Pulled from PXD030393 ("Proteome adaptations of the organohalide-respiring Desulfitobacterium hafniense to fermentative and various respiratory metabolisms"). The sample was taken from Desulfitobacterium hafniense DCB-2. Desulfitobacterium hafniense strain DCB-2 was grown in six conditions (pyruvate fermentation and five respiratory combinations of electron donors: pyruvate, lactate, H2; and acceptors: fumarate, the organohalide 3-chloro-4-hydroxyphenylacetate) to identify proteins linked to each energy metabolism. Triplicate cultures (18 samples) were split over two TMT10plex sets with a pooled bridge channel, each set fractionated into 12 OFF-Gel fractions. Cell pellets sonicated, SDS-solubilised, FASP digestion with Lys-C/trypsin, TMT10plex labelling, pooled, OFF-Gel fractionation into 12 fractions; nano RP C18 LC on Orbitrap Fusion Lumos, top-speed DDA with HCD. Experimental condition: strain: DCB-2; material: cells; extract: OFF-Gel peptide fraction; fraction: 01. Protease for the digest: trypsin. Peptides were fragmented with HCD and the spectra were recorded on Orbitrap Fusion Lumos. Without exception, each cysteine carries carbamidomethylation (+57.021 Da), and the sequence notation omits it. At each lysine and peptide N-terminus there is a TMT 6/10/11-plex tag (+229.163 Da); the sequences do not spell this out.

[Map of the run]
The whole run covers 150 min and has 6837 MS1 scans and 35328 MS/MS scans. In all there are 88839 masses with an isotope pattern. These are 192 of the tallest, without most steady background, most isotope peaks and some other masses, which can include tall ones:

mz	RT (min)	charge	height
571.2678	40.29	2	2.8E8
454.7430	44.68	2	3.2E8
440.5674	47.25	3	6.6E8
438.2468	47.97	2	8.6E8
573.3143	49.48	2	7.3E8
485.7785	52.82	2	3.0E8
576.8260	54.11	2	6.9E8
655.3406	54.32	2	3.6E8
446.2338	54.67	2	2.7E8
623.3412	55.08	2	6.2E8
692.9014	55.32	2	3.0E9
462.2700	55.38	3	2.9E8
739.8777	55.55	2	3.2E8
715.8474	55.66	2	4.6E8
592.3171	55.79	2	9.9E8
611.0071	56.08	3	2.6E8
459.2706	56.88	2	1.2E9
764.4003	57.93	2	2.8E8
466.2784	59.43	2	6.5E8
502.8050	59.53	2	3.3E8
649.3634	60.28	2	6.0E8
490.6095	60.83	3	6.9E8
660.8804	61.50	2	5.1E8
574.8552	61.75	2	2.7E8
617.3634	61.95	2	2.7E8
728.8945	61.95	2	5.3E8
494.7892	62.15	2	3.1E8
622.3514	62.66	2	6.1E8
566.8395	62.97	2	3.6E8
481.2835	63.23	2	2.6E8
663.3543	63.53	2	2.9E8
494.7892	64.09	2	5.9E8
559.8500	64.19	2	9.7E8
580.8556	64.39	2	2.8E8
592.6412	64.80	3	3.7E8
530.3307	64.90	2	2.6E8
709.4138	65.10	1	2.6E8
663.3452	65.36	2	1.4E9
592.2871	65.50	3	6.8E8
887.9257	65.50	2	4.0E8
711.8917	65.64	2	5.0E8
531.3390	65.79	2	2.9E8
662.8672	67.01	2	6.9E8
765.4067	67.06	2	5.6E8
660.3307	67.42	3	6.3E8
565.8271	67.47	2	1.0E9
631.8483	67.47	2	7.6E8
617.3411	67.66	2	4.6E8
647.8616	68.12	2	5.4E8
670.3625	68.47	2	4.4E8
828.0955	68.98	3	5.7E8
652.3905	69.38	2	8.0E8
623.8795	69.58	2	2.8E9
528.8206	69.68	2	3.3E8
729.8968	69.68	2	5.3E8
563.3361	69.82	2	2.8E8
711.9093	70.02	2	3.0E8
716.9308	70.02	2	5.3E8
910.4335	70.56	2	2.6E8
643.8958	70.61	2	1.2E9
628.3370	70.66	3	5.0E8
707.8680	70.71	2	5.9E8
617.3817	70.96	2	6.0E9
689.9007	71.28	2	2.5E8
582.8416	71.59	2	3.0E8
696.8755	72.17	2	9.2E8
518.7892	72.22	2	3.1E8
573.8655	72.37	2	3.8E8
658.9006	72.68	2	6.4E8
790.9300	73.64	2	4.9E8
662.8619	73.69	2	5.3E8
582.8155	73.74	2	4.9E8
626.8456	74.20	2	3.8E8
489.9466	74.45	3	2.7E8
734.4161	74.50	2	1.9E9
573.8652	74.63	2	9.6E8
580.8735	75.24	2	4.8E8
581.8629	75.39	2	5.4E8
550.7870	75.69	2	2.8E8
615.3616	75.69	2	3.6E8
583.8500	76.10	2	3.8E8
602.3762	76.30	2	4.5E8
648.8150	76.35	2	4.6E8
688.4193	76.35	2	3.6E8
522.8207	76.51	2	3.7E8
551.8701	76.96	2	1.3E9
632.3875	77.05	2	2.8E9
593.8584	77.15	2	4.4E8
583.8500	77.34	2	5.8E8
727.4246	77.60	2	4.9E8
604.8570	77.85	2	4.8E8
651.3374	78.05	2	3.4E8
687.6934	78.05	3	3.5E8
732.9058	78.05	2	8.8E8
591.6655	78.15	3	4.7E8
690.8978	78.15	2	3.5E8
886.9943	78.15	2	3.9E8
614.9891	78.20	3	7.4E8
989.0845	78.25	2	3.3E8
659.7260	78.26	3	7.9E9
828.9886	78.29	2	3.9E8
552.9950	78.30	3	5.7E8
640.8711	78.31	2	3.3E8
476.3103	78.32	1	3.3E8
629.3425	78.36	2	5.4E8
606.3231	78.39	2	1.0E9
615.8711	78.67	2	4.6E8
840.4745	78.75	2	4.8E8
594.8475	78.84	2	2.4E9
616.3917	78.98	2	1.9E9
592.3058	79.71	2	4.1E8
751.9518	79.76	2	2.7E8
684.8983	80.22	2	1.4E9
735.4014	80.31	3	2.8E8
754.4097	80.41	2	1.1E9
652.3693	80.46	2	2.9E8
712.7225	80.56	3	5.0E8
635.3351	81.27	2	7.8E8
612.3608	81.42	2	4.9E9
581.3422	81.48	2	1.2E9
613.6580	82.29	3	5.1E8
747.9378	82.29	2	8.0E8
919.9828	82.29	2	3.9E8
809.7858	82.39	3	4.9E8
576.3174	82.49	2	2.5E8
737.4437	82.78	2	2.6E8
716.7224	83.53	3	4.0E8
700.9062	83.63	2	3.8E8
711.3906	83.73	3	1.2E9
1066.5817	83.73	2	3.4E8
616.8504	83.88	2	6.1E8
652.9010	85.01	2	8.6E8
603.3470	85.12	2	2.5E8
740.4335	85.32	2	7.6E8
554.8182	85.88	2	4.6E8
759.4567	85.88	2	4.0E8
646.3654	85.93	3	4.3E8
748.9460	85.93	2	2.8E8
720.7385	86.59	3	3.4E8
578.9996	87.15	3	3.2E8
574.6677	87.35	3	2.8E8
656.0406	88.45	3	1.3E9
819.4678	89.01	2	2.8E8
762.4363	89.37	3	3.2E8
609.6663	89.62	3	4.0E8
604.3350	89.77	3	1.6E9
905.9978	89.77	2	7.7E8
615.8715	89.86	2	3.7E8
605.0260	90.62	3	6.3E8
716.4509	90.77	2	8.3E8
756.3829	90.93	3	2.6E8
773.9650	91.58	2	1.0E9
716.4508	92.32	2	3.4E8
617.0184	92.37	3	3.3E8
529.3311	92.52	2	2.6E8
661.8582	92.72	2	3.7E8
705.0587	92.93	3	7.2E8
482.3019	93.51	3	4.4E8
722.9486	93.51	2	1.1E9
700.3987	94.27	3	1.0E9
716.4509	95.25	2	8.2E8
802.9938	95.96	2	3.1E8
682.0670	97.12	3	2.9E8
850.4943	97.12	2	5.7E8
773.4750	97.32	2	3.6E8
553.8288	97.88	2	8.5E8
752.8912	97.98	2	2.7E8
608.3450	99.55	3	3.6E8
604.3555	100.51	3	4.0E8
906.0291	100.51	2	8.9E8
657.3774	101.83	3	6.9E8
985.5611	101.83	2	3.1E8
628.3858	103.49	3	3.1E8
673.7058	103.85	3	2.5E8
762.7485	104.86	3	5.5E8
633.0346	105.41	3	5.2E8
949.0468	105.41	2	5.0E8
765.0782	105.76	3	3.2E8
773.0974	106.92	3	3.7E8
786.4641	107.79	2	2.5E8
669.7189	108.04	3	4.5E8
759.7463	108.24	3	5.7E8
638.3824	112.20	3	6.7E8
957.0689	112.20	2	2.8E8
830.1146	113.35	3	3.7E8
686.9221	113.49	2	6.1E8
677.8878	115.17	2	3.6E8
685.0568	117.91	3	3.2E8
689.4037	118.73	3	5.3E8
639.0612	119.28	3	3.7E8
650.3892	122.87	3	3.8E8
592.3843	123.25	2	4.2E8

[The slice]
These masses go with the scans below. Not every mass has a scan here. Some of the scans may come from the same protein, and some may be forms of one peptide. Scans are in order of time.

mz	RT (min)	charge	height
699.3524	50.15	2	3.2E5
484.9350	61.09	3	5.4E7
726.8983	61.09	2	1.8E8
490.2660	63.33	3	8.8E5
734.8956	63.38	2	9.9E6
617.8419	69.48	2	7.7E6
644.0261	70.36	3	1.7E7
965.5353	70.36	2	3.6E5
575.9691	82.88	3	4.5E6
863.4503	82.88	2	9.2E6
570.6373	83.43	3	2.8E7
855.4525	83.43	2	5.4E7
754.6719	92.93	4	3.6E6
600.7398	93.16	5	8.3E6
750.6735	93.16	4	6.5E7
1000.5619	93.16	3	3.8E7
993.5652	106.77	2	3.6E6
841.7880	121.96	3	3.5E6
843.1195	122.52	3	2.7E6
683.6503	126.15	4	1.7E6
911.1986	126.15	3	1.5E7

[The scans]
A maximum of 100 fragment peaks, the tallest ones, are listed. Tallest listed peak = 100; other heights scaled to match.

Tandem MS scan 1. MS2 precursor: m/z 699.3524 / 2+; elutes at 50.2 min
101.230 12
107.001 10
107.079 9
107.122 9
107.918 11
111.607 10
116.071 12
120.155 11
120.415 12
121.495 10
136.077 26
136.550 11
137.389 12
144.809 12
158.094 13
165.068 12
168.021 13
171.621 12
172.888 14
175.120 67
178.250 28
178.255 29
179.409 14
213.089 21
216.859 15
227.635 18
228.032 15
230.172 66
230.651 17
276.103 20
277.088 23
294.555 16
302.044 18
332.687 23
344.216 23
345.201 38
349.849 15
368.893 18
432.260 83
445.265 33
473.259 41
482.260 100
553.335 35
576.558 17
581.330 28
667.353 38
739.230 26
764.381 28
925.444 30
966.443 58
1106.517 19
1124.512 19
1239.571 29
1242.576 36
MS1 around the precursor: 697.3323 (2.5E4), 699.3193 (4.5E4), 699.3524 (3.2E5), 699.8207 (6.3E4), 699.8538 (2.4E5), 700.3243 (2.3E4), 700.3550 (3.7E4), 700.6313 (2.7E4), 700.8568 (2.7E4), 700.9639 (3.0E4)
Best match: NEYQSDASVR
Conf.: moderate, 80%
Next best: something unlisted - very low, 20%
Peak identities: y1 = 175.120, y4 = 432.260, y8 = 925.444, b1 = 344.216, b2 = 473.259, b4 = 764.381, b6 = 966.443, b8 = 1124.512, y1-17 = 158.094, a2 = 445.265, imm. Y = 136.077, tag ion = 230.172

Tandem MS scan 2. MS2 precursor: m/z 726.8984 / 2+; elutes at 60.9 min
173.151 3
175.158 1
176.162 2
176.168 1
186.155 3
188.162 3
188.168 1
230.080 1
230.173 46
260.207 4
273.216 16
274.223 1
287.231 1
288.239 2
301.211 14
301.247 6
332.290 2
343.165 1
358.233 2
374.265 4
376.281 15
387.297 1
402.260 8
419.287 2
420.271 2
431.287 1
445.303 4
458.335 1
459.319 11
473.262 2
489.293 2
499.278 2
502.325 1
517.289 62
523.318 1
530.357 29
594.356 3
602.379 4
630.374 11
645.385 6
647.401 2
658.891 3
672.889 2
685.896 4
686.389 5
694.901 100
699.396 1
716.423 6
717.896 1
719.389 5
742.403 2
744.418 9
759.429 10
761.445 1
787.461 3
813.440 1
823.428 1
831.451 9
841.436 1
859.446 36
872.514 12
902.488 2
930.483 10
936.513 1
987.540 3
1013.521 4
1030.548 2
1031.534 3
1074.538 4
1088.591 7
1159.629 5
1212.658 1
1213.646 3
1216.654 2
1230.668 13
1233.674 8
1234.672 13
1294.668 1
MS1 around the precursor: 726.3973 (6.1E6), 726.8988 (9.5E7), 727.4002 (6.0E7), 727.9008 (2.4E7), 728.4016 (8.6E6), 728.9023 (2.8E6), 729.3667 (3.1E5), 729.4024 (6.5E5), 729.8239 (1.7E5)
Best match: ATDINDAM(ox)K
Conf.: very high, 99%
Peak identities: y1 = 376.281, y2 = 523.318, y3 = 594.356, y5 = 823.428, y6 = 936.513, b1 = 301.211, b2 = 402.260, b3 = 517.289, b4 = 630.374, b5 = 744.418, b6 = 859.446, b7 = 930.483, y2-64 = 459.319, y3-64 = 530.357, y4-64 = 645.385, y5-64 = 759.429, y6-64 = 872.514, y7-64 = 987.540, y8-64 = 1088.591, b3-18 = 499.278, b6-18 = 841.436, b8-64 = 1013.521, a1 = 273.216, a2 = 374.265, a3 = 489.293, a4 = 602.379, a5 = 716.423, a6 = 831.451, a7 = 902.488, p-64(2+) = 694.901, p-18(2+) = 717.896, DIN internal = 343.165, tag ion = 230.173

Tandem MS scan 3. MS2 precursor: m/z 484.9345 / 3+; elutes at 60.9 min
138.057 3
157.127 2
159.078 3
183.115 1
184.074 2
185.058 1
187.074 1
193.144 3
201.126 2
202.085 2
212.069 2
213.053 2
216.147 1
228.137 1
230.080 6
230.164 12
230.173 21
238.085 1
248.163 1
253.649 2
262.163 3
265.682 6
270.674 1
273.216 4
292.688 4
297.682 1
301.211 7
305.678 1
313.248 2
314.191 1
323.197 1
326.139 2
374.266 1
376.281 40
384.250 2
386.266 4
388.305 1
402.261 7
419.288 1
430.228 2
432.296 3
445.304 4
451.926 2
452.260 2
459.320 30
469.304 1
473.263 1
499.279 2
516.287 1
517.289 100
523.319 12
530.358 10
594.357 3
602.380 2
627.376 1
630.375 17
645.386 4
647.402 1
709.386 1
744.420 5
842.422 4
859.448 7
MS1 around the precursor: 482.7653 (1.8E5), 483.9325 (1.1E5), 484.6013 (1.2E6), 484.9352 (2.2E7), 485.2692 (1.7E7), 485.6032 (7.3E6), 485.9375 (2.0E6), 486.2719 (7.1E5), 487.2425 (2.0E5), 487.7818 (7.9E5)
Same neutral mass as scan 2, at another charge and at about the same time. Shared peaks include that scan's b2, b3, b4, b5, b6, y1, y2 and y3.
Best match: ATDINDAM(ox)K
Conf.: very high, 99%
Peak identities: y1 = 376.281, y2 = 523.319, y2(2+) = 262.163, y3 = 594.357, y3(2+) = 297.682, y4 = 709.386, b1 = 301.211, b2 = 402.261, b3 = 517.289, b4 = 630.375, b5 = 744.420, b6 = 859.448, y2-64 = 459.320, y2-64(2+) = 230.164, y2-17(2+) = 253.649, y3-64 = 530.358, y3-64(2+) = 265.682, y4-64 = 645.386, b2-18 = 384.250, b3-18 = 499.279, b6-17 = 842.422, a1 = 273.216, a2 = 374.266, a4 = 602.380, DA-28 internal = 159.078, DA internal = 187.074, ND-28 internal = 202.085, IN internal = 228.137, ND internal = 230.080, tag ion = 230.173

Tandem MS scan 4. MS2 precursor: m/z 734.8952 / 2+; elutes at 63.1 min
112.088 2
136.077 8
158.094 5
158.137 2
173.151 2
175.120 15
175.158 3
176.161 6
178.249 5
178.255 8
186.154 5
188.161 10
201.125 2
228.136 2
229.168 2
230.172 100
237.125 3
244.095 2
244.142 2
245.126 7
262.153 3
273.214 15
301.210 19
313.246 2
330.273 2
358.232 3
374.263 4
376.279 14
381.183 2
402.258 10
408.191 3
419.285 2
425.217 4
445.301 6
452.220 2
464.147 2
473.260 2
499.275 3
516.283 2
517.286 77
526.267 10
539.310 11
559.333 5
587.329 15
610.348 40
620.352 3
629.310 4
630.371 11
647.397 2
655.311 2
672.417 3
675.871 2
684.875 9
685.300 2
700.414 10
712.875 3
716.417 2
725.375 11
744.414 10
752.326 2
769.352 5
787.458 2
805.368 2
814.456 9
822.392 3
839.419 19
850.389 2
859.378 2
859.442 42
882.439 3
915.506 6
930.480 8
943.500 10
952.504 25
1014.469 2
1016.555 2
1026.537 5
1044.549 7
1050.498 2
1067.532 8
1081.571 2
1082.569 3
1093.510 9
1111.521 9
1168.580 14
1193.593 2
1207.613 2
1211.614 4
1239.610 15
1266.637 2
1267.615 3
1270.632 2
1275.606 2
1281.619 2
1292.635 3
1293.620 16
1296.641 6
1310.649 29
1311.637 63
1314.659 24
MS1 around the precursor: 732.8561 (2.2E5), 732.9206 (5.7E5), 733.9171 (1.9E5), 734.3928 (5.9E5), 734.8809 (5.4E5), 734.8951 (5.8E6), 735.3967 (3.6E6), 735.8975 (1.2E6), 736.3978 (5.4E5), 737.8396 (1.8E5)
Compared with scan 2, the neutral mass is about 15.99 Da heavier. Shared peaks include scan 2's b1, b2, b3, b4, b5, b6, b7 and y1. Shifted by that mass: scan 2's y2 to 539.310, y3 to 610.348, y5 to 839.419, y6 to 952.504.
Best match: ATDINDAM(diox)K
Conf.: high, 90%
Peak identities: y1 = 376.279, y2 = 539.310, y3 = 610.348, y4 = 725.375, y5 = 839.419, y6 = 952.504, y7 = 1067.532, y8 = 1168.580, b1 = 301.210, b2 = 402.258, b3 = 517.286, b4 = 630.371, b5 = 744.414, b6 = 859.442, b7 = 930.480, b8 = 1093.510, y5-17 = 822.392, y7-17 = 1050.498, b3-18 = 499.275, a1 = 273.214, a2 = 374.263, a5 = 716.417, NDAM(diox) internal = 464.147, tag ion = 230.172

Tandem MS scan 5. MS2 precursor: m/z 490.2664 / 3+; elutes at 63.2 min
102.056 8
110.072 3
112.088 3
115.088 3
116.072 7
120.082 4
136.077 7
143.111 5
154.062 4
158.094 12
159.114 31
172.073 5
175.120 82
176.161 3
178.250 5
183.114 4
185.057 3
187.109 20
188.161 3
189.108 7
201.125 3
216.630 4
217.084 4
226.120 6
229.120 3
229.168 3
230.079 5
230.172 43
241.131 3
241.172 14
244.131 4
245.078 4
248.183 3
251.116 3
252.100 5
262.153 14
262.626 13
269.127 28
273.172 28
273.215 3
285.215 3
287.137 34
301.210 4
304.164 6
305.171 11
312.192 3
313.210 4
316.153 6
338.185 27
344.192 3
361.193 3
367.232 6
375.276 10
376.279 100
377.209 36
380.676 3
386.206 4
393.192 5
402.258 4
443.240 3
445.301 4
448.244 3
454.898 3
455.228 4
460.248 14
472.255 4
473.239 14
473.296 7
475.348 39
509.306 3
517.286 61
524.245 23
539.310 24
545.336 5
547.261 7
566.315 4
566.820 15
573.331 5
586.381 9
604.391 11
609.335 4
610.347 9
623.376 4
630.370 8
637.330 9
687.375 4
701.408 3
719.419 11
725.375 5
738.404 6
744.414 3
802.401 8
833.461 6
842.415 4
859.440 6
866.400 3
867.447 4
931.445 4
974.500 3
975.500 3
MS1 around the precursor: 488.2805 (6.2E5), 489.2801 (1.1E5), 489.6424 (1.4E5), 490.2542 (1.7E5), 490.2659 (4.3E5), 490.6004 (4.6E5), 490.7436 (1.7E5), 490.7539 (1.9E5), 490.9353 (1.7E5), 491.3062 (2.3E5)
The same neutral mass as scan 4, at another charge and at about the same time. The peaks in common include scan 4's b3, b4, b5, b6, y1, y2, y3 and y4.
Best match: ATDINDAM(diox)K
Conf.: high, 90%
Peak identities: y1 = 376.279, y2 = 539.310, y3 = 610.347, y4 = 725.375, b1 = 301.210, b2 = 402.258, b3 = 517.286, b4 = 630.370, b5 = 744.414, b6 = 859.440, b6-17 = 842.415, a1 = 273.215, tag ion = 230.172

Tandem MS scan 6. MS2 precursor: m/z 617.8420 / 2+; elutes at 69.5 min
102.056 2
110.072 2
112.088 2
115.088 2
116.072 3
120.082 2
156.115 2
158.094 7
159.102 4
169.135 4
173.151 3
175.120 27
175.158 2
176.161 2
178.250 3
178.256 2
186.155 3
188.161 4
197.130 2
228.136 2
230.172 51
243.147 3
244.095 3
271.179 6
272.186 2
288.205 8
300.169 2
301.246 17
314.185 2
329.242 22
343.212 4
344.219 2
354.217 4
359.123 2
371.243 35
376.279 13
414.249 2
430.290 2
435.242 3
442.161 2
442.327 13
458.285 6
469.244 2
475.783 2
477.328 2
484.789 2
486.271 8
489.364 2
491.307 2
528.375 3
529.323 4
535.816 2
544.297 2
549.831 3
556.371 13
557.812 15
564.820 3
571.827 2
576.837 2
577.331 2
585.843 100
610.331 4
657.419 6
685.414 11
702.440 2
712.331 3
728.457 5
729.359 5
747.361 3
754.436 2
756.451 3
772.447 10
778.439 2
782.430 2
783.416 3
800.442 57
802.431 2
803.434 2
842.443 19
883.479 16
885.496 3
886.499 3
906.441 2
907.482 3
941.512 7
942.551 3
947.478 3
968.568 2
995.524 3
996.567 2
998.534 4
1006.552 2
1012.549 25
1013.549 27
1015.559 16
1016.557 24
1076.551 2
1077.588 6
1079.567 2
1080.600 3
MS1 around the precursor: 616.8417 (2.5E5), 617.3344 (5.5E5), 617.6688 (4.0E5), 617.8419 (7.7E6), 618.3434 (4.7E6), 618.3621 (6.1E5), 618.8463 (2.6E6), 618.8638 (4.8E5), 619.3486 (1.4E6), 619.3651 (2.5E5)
Best match: VLNEDM(ox)IR
Conf.: very high, 99%
Peak identities: y1 = 175.120, y2 = 288.205, y3 = 435.242, y7 = 906.441, b1 = 329.242, b2 = 442.327, b3 = 556.371, b4 = 685.414, b5 = 800.442, b6 = 947.478, y1-17 = 158.094, y2-17 = 271.179, y3-64 = 371.243, y4-64 = 486.271, y6-64 = 729.359, y7-64 = 842.443, b5-18 = 782.430, b5-17 = 783.416, b6-64 = 883.479, b7-64 = 996.567, a1 = 301.246, a3 = 528.375, a4 = 657.419, a5 = 772.447, p-64(2+) = 585.843, NED internal = 359.123, imm. E = 102.056, imm. R-17 = 112.088, tag ion = 230.172

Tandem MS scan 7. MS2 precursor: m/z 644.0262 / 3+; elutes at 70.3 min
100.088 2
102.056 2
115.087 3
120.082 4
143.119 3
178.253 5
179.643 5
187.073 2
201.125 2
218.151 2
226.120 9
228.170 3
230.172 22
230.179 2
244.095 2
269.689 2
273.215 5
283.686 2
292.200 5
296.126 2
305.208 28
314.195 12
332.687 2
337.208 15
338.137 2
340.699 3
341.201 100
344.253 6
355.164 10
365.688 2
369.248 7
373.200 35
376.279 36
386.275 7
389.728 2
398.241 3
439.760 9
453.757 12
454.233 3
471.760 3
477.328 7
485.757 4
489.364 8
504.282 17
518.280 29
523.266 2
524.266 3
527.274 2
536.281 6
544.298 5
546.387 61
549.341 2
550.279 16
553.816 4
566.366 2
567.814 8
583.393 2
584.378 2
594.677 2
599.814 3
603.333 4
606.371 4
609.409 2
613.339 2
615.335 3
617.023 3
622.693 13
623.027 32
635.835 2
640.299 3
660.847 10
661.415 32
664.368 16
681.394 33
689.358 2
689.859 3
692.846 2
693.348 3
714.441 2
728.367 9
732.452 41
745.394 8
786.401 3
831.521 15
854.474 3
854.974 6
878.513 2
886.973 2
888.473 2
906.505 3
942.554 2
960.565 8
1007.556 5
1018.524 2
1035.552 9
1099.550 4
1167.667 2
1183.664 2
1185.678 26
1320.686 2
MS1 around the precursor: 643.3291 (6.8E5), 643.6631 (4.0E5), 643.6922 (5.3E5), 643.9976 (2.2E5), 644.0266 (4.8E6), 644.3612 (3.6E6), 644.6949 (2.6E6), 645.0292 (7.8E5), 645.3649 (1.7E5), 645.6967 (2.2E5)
Best match: RPM(ox)DPQEVADGLK
Conf.: very high, 99%
Peak identities: y1 = 376.279, y2 = 489.364, y3 = 546.387, y4 = 661.415, y5 = 732.452, y6 = 831.521, y7 = 960.565, y9 = 1185.678, b1 = 386.275, b4 = 745.394, b4(2+) = 373.200, b6(2+) = 485.757, b7 = 1099.550, b7(2+) = 550.279, b8(2+) = 599.814, b10(2+) = 692.846, y5-18 = 714.441, y7-18 = 942.554, y9-18 = 1167.667, b3-64 = 566.366, b3-17 = 613.339, b4-64 = 681.394, b4-17 = 728.367, b6-64 = 906.505, b7-64 = 1035.552, b10-64 = 1320.686, p-64(3+) = 622.693, ADG internal = 244.095, PQE internal = 355.164, PQEV internal = 454.233, PQEVAD internal = 640.299, imm. E = 102.056, tag ion = 230.172, b10(2+) isotope = 693.348

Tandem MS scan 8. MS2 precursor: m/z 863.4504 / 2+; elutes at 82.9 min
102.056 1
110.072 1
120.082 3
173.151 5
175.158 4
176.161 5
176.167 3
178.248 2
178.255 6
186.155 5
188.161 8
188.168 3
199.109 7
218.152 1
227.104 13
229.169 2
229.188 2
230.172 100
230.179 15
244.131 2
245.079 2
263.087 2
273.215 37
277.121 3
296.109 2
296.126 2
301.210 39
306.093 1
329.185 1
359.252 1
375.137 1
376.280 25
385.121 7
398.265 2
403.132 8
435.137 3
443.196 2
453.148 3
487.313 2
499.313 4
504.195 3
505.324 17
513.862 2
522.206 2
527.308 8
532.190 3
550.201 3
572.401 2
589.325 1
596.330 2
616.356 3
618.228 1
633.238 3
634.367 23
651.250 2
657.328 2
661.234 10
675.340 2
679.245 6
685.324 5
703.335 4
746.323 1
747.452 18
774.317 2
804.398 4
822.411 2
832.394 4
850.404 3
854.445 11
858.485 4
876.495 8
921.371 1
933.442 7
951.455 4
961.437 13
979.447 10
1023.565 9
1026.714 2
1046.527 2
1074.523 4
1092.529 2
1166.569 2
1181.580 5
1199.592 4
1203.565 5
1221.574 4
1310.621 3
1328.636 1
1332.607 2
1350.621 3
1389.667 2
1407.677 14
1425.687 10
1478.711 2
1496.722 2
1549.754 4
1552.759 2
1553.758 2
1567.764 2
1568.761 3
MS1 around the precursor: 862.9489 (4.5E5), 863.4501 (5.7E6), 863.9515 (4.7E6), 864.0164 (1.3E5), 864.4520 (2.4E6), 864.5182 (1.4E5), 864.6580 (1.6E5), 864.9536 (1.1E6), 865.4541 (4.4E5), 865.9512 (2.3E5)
Best match: none found

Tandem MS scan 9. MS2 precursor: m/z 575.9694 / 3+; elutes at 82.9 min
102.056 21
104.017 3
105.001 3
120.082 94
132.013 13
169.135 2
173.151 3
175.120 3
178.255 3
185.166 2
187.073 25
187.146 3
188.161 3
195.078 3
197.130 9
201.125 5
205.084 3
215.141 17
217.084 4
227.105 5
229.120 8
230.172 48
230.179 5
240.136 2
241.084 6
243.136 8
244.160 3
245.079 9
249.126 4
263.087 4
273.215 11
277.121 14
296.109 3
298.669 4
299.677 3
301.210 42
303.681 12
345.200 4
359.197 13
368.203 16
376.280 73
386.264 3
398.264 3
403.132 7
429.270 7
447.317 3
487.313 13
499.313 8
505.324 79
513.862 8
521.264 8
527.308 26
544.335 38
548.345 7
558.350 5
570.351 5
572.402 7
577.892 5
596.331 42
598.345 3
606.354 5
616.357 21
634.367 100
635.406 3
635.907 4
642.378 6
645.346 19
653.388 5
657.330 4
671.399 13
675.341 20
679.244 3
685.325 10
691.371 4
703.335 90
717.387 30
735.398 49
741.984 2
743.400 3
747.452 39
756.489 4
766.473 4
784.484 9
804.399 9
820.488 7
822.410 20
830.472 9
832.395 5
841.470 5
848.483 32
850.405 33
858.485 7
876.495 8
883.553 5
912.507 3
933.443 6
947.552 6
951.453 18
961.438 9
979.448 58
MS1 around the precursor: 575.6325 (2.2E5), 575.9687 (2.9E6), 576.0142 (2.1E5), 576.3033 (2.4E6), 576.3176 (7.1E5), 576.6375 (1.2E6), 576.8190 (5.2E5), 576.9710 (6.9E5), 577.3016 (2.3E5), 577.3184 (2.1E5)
Best match: AP(ox)ECFEIEEK
Conf.: low, 60%
Next best: something unlisted - low, 40%
Peak identities: y1 = 376.280, y2 = 505.324, y3 = 634.367, y4 = 747.452, y5 = 876.495, b1 = 301.210, b4 = 703.335, b5 = 850.405, b6 = 979.448, y2-18 = 487.313, y2-18(2+) = 244.160, y3-18 = 616.357, y5-18 = 858.485, b4-18 = 685.325, b5-18 = 832.395, b6-18 = 961.438, a1 = 273.215, a2 = 386.264, a4 = 675.341, a5 = 822.410, a6 = 951.453, EI-28 internal = 215.141, EI internal = 243.136, FE-28 internal = 249.126, FE internal = 277.121, P(ox)EC internal = 403.132, P(ox)ECFE internal = 679.244, imm. E = 102.056, imm. F = 120.082, tag ion = 230.172

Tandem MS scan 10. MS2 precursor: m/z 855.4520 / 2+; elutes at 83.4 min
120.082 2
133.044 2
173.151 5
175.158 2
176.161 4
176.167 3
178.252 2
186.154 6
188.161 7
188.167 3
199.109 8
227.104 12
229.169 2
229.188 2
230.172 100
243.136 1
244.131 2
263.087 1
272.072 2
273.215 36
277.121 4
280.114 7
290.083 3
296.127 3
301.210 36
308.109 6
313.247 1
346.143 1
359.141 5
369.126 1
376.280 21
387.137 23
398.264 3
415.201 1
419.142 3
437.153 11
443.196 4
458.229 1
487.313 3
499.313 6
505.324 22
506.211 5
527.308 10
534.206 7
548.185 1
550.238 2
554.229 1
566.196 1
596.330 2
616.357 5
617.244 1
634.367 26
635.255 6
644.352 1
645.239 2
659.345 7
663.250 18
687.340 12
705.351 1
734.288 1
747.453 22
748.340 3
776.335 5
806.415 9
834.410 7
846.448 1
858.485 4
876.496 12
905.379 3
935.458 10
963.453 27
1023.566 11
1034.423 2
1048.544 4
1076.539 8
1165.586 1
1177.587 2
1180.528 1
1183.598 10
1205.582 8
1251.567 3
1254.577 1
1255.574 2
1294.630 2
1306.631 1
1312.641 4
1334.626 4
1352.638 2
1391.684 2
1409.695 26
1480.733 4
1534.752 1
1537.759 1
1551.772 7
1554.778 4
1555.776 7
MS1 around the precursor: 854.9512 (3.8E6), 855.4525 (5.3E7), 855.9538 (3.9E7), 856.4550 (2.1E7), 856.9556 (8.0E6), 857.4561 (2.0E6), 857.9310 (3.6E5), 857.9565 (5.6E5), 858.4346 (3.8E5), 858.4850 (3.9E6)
Best match: APECFEIEEK
Conf.: very high, 99%
Peak identities: y1 = 376.280, y2 = 505.324, y3 = 634.367, y4 = 747.453, y5 = 876.496, y6 = 1023.566, y7 = 1183.598, y8 = 1312.641, y9 = 1409.695, y9(2+) = 705.351, b1 = 301.210, b2 = 398.264, b3 = 527.308, b4 = 687.340, b5 = 834.410, b6 = 963.453, b7 = 1076.539, b8 = 1205.582, b9 = 1334.626, y2-18 = 487.313, y3-18 = 616.357, y5-18 = 858.485, y7-18 = 1165.586, y8-18 = 1294.630, y9-18 = 1391.684, a1 = 273.215, a3 = 499.313, a4 = 659.345, a5 = 806.415, a6 = 935.458, a7 = 1048.544, a8 = 1177.587, a9 = 1306.631, p-18(2+) = 846.448, PE-28 internal = 199.109, PE internal = 227.104, EI internal = 243.136, EC-18 internal = 272.072, FE internal = 277.121, CF-28 internal = 280.114, EC internal = 290.083, CF internal = 308.109, PEC-18 internal = 369.126, PEC internal = 387.137, ECF-18 internal = 419.142, ECF internal = 437.153, PECF internal = 534.206, CFEI internal = 550.238, ECFE internal = 566.196, PECFE internal = 663.250, PECFEI internal = 776.335, imm. F = 120.082, imm. C(cam) = 133.044, tag ion = 230.172

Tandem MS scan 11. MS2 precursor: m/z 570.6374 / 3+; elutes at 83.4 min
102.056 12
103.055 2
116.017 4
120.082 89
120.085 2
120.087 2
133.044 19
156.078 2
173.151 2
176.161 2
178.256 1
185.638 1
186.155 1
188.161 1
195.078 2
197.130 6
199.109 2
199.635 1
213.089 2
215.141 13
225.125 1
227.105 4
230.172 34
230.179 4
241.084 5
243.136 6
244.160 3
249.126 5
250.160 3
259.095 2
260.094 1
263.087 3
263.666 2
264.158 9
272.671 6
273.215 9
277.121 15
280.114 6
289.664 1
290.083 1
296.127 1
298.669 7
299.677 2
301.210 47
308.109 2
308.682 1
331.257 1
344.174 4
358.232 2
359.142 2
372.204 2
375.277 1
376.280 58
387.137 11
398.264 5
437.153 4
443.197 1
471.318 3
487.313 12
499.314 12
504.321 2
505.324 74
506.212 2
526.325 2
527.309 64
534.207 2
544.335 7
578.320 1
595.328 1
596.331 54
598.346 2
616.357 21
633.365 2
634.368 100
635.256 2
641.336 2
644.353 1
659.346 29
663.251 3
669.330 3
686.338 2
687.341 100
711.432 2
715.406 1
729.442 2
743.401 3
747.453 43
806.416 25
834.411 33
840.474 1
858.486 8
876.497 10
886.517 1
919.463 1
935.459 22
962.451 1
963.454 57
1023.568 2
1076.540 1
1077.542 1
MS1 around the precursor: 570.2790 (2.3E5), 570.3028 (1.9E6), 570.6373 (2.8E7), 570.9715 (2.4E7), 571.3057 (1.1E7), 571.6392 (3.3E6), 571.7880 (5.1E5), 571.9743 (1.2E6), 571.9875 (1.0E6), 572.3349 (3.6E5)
Same neutral mass as scan 10, at another charge and at about the same time. Recurring here: that scan's b6, b7, y1, y2, y3, y4, y5 and y6.
Best match: APECFEIEEK
Conf.: very high, 99%
Peak identities: y1 = 376.280, y2 = 505.324, y3 = 634.368, y4 = 747.453, y5 = 876.497, y6 = 1023.568, b1 = 301.210, b2 = 398.264, b3 = 527.309, b4 = 687.341, b5 = 834.411, b6 = 963.454, b7 = 1076.540, y2-18 = 487.313, y2-18(2+) = 244.160, y3-18 = 616.357, y3-18(2+) = 308.682, y4-18 = 729.442, y5-18 = 858.486, b4-18 = 669.330, a1 = 273.215, a3 = 499.314, a4 = 659.346, a5 = 806.416, a6 = 935.459, PE-28 internal = 199.109, EI-28 internal = 215.141, EI-18 internal = 225.125, PE internal = 227.105, EE-18 internal = 241.084, EI internal = 243.136, FE-28 internal = 249.126, EE internal = 259.095, FE internal = 277.121, CF-28 internal = 280.114, EC internal = 290.083, CF internal = 308.109, PEC internal = 387.137, ECF internal = 437.153, PECF internal = 534.207, PECFE internal = 663.251, imm. E = 102.056, imm. F = 120.082, imm. C(cam) = 133.044, tag ion = 230.172, b7 isotope = 1077.542

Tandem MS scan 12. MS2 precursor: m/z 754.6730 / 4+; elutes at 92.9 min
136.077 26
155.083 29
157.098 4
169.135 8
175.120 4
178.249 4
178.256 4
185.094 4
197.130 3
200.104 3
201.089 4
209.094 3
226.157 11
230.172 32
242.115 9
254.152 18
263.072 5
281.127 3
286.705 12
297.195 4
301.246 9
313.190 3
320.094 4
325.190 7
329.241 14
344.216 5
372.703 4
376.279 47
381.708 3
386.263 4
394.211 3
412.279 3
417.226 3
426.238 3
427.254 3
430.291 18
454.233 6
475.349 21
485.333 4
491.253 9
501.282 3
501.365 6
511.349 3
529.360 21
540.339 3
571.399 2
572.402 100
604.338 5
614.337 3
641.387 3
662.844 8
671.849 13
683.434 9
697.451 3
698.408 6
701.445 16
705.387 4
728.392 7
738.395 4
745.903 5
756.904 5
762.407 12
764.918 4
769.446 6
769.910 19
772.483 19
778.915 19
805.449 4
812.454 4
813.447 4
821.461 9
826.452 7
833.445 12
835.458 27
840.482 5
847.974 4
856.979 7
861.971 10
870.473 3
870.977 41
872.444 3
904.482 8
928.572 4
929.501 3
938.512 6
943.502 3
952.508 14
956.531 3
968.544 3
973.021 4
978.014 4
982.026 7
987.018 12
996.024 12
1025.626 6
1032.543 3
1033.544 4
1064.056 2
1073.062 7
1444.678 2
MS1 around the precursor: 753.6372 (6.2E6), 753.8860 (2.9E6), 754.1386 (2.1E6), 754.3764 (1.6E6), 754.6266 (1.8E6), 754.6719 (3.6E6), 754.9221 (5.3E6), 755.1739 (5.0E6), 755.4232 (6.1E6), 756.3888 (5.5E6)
Best match: VTVP(ox)AQDRDDLTLAYSPGVAEPVK
Conf.: very low, 35%
Next best: something unlisted - moderate, 65%
Peak identities: y1 = 376.279, y2 = 475.349, y3 = 572.402, y3(2+) = 286.705, y4 = 701.445, y5 = 772.483, y7 = 928.572, y8 = 1025.626, b1 = 329.241, b2 = 430.291, b3 = 529.360, b7 = 956.531, b9(2+) = 614.337, b10(2+) = 671.849, b11(2+) = 728.392, b12(2+) = 778.915, b13(2+) = 835.458, b14(2+) = 870.977, b15(2+) = 952.508, b16(2+) = 996.024, b18(2+) = 1073.062, y4-18 = 683.434, b2-18 = 412.279, b3-18 = 511.349, b10-18(2+) = 662.844, b12-18(2+) = 769.910, b13-18(2+) = 826.452, b14-18(2+) = 861.971, b15-18(2+) = 943.502, b16-18(2+) = 987.018, b18-18(2+) = 1064.056, a1 = 301.246, a3 = 501.365, PG internal = 155.083, GV internal = 157.098, PV-28 internal = 169.135, P(ox)A internal = 185.094, PV internal = 197.130, AQ internal = 200.104, AE internal = 201.089, SPG internal = 242.115, PGV internal = 254.152, PGVA internal = 325.190, PGVAE internal = 454.233, imm. Y = 136.077, tag ion = 230.172

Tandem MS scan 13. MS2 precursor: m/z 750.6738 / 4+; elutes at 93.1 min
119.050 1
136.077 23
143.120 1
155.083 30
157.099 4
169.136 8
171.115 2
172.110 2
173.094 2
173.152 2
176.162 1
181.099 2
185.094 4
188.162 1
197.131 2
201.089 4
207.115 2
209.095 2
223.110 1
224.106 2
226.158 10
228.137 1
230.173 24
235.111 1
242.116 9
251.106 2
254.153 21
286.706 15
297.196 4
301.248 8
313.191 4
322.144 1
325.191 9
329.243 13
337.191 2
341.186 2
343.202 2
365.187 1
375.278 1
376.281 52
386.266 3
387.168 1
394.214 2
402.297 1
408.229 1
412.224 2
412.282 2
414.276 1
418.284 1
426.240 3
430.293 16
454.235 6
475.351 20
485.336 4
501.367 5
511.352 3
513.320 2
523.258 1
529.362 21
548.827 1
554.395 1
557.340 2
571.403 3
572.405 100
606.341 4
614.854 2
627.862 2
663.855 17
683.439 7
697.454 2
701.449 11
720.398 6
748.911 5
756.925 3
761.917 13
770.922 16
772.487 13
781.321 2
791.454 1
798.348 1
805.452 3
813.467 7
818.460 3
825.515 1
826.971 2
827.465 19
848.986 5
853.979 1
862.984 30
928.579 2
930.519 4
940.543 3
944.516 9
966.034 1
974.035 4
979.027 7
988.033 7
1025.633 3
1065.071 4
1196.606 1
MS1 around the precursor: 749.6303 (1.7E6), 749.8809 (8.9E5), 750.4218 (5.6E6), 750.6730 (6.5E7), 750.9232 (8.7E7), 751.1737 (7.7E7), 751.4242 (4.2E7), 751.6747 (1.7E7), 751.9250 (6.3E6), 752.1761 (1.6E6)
Best match: VTVPAQDRDDLTLAYSPGVAEPVK
Conf.: very high, 99%
Peak identities: y1 = 376.281, y2 = 475.351, y3 = 572.405, y3(2+) = 286.706, y4 = 701.449, y5 = 772.487, y7 = 928.579, y8 = 1025.633, y8(2+) = 513.320, b1 = 329.243, b2 = 430.293, b3 = 529.362, b5 = 697.454, b6 = 825.515, b7 = 940.543, b8(2+) = 548.827, b9(2+) = 606.341, b10(2+) = 663.855, b11(2+) = 720.398, b12(2+) = 770.922, b13(2+) = 827.465, b14(2+) = 862.984, b15(2+) = 944.516, b16(2+) = 988.033, b18(2+) = 1065.071, y3-18 = 554.395, y4-18 = 683.439, b2-18 = 412.282, b3-18 = 511.352, b12-18(2+) = 761.917, b13-18(2+) = 818.460, b14-18(2+) = 853.979, b16-18(2+) = 979.027, a1 = 301.248, a2 = 402.297, a3 = 501.367, VA-28 internal = 143.120, PG internal = 155.083, GV internal = 157.099, VP-28 internal = 169.136, VA internal = 171.115, AE-28 internal = 173.094, SP internal = 185.094, VP internal = 197.131, AE internal = 201.089, AY-28 internal = 207.115, YS-28 internal = 223.110, SPG-18 internal = 224.106, GVA internal = 228.137, AY internal = 235.111, SPG internal = 242.116, YS internal = 251.106, PGV internal = 254.153, AYS internal = 322.144, PGVA internal = 325.191, SPGV internal = 341.186, DRD internal = 387.168, PGVAE internal = 454.235, imm. Y = 136.077, tag ion = 230.173

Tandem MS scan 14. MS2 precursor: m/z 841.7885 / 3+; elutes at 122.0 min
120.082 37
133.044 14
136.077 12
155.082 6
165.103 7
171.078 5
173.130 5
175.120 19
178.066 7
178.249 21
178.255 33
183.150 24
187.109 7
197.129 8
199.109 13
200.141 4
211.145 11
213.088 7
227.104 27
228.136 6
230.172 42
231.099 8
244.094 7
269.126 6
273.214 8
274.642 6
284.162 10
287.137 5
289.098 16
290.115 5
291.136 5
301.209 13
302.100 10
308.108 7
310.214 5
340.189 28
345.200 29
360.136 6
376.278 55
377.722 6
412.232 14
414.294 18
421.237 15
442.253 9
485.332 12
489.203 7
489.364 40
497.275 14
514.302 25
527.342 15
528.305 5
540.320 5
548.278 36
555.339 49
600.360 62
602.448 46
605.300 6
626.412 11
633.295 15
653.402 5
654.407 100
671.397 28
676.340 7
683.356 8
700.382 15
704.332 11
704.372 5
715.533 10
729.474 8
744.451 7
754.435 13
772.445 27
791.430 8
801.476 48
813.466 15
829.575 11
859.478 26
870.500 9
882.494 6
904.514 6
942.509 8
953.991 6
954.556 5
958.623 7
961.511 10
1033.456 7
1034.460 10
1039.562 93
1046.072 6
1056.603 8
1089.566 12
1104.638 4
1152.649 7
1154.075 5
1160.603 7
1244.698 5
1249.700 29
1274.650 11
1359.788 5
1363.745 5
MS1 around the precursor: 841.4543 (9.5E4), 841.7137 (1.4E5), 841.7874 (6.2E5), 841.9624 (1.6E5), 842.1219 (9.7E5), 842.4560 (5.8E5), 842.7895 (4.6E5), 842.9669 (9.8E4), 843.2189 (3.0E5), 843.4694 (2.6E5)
Best match: DPIVFCQANPIPEIWPIER
Conf.: very high, 99%
Peak identities: y1 = 175.120, y4 = 514.302, y5 = 700.382, y6 = 813.466, y7 = 942.509, y8 = 1039.562, y9 = 1152.649, y10 = 1249.700, y11 = 1363.745, b1 = 345.200, b2 = 442.253, b3 = 555.339, b4 = 654.407, b5 = 801.476, b6 = 961.511, b7 = 1089.566, b8 = 1160.603, b9 = 1274.650, y2-17 = 287.137, y4-17 = 497.275, y5-17 = 683.356, a3 = 527.342, a4 = 626.412, PIV internal = 310.214, IPE internal = 340.189, CQA internal = 360.136, imm. F = 120.082, imm. C(cam) = 133.044, tag ion = 230.172

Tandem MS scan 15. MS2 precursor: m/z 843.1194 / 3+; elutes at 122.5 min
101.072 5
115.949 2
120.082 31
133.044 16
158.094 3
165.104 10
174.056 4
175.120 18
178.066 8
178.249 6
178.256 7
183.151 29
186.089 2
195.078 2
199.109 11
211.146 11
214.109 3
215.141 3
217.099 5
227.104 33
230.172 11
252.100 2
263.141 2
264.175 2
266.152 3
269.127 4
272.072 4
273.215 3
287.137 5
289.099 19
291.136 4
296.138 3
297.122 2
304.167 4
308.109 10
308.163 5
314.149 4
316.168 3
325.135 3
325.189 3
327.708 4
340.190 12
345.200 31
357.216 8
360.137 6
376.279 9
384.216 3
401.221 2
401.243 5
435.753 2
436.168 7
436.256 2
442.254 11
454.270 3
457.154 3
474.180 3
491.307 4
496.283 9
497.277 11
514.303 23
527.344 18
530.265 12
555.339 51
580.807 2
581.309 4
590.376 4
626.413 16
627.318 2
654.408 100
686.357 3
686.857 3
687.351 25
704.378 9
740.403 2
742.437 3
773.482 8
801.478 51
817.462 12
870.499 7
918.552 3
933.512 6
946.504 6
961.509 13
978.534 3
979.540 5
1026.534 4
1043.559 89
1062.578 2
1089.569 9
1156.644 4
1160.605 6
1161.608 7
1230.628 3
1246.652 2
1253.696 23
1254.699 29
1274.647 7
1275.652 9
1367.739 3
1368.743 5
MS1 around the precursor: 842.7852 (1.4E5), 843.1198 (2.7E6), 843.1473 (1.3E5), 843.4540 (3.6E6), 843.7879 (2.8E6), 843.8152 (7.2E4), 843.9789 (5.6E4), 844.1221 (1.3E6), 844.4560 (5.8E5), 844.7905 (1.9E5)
Compared with scan 14, the neutral mass is about 3.99 Da heavier. Recurring here: that scan's b4, b5, b6, b7, b8, b9, y1 and y4. Shifted by that mass: that scan's y5 to 704.378, y6 to 817.462, y7 to 946.504, y8 to 1043.559, y9 to 1156.644.
Best match: DPIVFCQANPIPEIW(kyn)PIER
Conf.: high, 90%
Peak identities: y1 = 175.120, y2 = 304.167, y4 = 514.303, y5 = 704.378, y6 = 817.462, y7 = 946.504, y8 = 1043.559, y9 = 1156.644, y10 = 1253.696, y11 = 1367.739, b1 = 345.200, b2 = 442.254, b3 = 555.339, b4 = 654.408, b5 = 801.478, b6 = 961.509, b7 = 1089.569, b8 = 1160.605, b9 = 1274.647, y1-17 = 158.094, y2-17 = 287.137, y4-17 = 497.277, y5-17 = 687.351, y8-17 = 1026.534, a3 = 527.344, a4 = 626.413, a5 = 773.482, a6 = 933.512, a9 = 1246.652, PI-28 internal = 183.151, AN internal = 186.089, PE-28 internal = 199.109, PI internal = 211.146, PE internal = 227.104, CQ internal = 289.099, FC internal = 308.109, QAN internal = 314.149, NPI internal = 325.189, IPE internal = 340.190, CQA internal = 360.137, IW(kyn)P internal = 401.221, FCQ internal = 436.168, CQAN internal = 474.180, PEIW(kyn) internal = 530.265, PEIW(kyn)P internal = 627.318, PIPEIW(kyn) internal = 740.403, imm. Q = 101.072, imm. F = 120.082, imm. C(cam) = 133.044, tag ion = 230.172, b8 isotope = 1161.608, y10 isotope = 1254.699, b9 isotope = 1275.652

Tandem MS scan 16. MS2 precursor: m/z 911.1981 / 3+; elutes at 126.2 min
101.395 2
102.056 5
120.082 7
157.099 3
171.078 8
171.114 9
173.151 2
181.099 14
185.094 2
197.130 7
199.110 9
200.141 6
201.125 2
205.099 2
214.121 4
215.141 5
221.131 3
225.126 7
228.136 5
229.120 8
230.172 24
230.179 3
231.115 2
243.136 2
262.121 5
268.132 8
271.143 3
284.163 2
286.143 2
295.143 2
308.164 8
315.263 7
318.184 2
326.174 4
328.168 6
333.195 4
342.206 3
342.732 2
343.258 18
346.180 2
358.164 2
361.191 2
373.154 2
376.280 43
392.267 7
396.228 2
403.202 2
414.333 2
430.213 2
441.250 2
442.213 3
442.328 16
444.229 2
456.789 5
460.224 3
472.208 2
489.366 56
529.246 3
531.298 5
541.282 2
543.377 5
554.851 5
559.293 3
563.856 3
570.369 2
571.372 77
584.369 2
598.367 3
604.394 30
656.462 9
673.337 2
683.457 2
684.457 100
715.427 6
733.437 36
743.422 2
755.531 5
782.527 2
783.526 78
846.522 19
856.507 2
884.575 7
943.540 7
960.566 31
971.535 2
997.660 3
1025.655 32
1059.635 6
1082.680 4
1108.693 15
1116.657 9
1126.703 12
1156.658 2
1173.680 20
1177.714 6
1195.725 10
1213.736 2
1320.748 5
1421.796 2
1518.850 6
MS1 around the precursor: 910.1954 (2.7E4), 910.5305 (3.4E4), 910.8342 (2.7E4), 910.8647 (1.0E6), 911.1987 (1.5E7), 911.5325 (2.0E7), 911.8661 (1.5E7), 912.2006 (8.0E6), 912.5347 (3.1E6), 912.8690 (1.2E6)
Best match: IVEIVELTSPTFGGVNLEDIK
Conf.: very high, 99%
Peak identities: y1 = 376.280, y2 = 489.366, y3 = 604.394, y4 = 733.437, y5 = 846.522, y6 = 960.566, y7 = 1059.635, y8 = 1116.657, y9 = 1173.680, y10 = 1320.748, y11 = 1421.796, y12 = 1518.850, b1 = 343.258, b2 = 442.328, b3 = 571.372, b4 = 684.457, b5 = 783.526, b7 = 1025.655, b8 = 1126.703, b9 = 1213.736, y4-18 = 715.427, y6-17 = 943.540, y9-17 = 1156.658, b8-18 = 1108.693, b9-18 = 1195.725, a1 = 315.263, a2 = 414.333, a3 = 543.377, a4 = 656.462, a5 = 755.531, a7 = 997.660, GV internal = 157.099, PT-28 internal = 171.114, PT-18 internal = 181.099, SP internal = 185.094, LT-18 internal = 197.130, PT internal = 199.110, NL-28 internal = 200.141, VE-28 internal = 201.125, FG internal = 205.099, VN internal = 214.121, LT internal = 215.141, EI-18 internal = 225.126, NL internal = 228.136, VE internal = 229.120, EI internal = 243.136, FGG internal = 262.121, TSP-18 internal = 268.132, GVN internal = 271.143, TSP internal = 286.143, GGVN internal = 328.168, VEI internal = 342.206, PTF internal = 346.180, LED internal = 358.164, FGGV internal = 361.191, PTFG internal = 403.202, PTFGG internal = 460.224, NLED internal = 472.208, PTFGGV internal = 559.293, imm. E = 102.056, imm. F = 120.082, tag ion = 230.172

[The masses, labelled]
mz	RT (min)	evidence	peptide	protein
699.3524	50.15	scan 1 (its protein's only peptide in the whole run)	NEYQSDASVR (uncertain)	4Fe-4S ferredoxin iron-sulfur binding domain protein (B8FUW9), if the peptide is right (rests on one peptide)
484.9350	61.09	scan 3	ATDINDAM(ox)K	Malate dehydrogenase (Oxaloacetate-decarboxylating) (NADP(+)) (B8G047)
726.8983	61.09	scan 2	ATDINDAM(ox)K	Malate dehydrogenase (Oxaloacetate-decarboxylating) (NADP(+)) (B8G047)
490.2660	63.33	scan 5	ATDINDAM(diox)K	Malate dehydrogenase (Oxaloacetate-decarboxylating) (NADP(+)) (B8G047)
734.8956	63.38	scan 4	ATDINDAM(diox)K	Malate dehydrogenase (Oxaloacetate-decarboxylating) (NADP(+)) (B8G047)
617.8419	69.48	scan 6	VLNEDM(ox)IR	Malate dehydrogenase (Oxaloacetate-decarboxylating) (NADP(+)) (B8G047)
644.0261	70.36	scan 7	RPM(ox)DPQEVADGLK	Malate dehydrogenase (Oxaloacetate-decarboxylating) (NADP(+)) (B8G047)
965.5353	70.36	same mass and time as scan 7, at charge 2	RPM(ox)DPQEVADGLK	Malate dehydrogenase (Oxaloacetate-decarboxylating) (NADP(+)) (B8G047)
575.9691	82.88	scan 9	AP(ox)ECFEIEEK (uncertain)	Malate dehydrogenase (Oxaloacetate-decarboxylating) (NADP(+)) (B8G047), if the peptide is right
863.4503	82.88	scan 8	unknown	-
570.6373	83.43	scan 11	APECFEIEEK	Malate dehydrogenase (Oxaloacetate-decarboxylating) (NADP(+)) (B8G047)
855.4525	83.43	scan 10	APECFEIEEK	Malate dehydrogenase (Oxaloacetate-decarboxylating) (NADP(+)) (B8G047)
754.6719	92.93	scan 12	VTVP(ox)AQDRDDLTLAYSPGVAEPVK (only a guess)	Malate dehydrogenase (Oxaloacetate-decarboxylating) (NADP(+)) (B8G047), if the peptide is right
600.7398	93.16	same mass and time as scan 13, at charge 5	VTVPAQDRDDLTLAYSPGVAEPVK	Malate dehydrogenase (Oxaloacetate-decarboxylating) (NADP(+)) (B8G047)
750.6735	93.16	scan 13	VTVPAQDRDDLTLAYSPGVAEPVK	Malate dehydrogenase (Oxaloacetate-decarboxylating) (NADP(+)) (B8G047)
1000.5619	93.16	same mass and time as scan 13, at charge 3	VTVPAQDRDDLTLAYSPGVAEPVK	Malate dehydrogenase (Oxaloacetate-decarboxylating) (NADP(+)) (B8G047)
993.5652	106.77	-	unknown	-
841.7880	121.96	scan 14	DPIVFCQANPIPEIWPIER	Malate dehydrogenase (Oxaloacetate-decarboxylating) (NADP(+)) (B8G047)
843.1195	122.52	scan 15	DPIVFCQANPIPEIW(kyn)PIER	Malate dehydrogenase (Oxaloacetate-decarboxylating) (NADP(+)) (B8G047)
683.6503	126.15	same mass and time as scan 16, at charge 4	IVEIVELTSPTFGGVNLEDIK	Malate dehydrogenase (Oxaloacetate-decarboxylating) (NADP(+)) (B8G047)
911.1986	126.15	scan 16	IVEIVELTSPTFGGVNLEDIK	Malate dehydrogenase (Oxaloacetate-decarboxylating) (NADP(+)) (B8G047)

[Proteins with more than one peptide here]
- Scans 2, 3, 4, 5, 6, 7, 10, 11, 13, 14, 15 and 16: 7 peptides of Malate dehydrogenase (Oxaloacetate-decarboxylating) (NADP(+)) (Dhaf_3085, B8G047). These scans cover residues 26-49, 120-150, 272-279, 284-302, 340-348 and 398-410 of its 418 residues. Scans 9 and 12 may belong here too.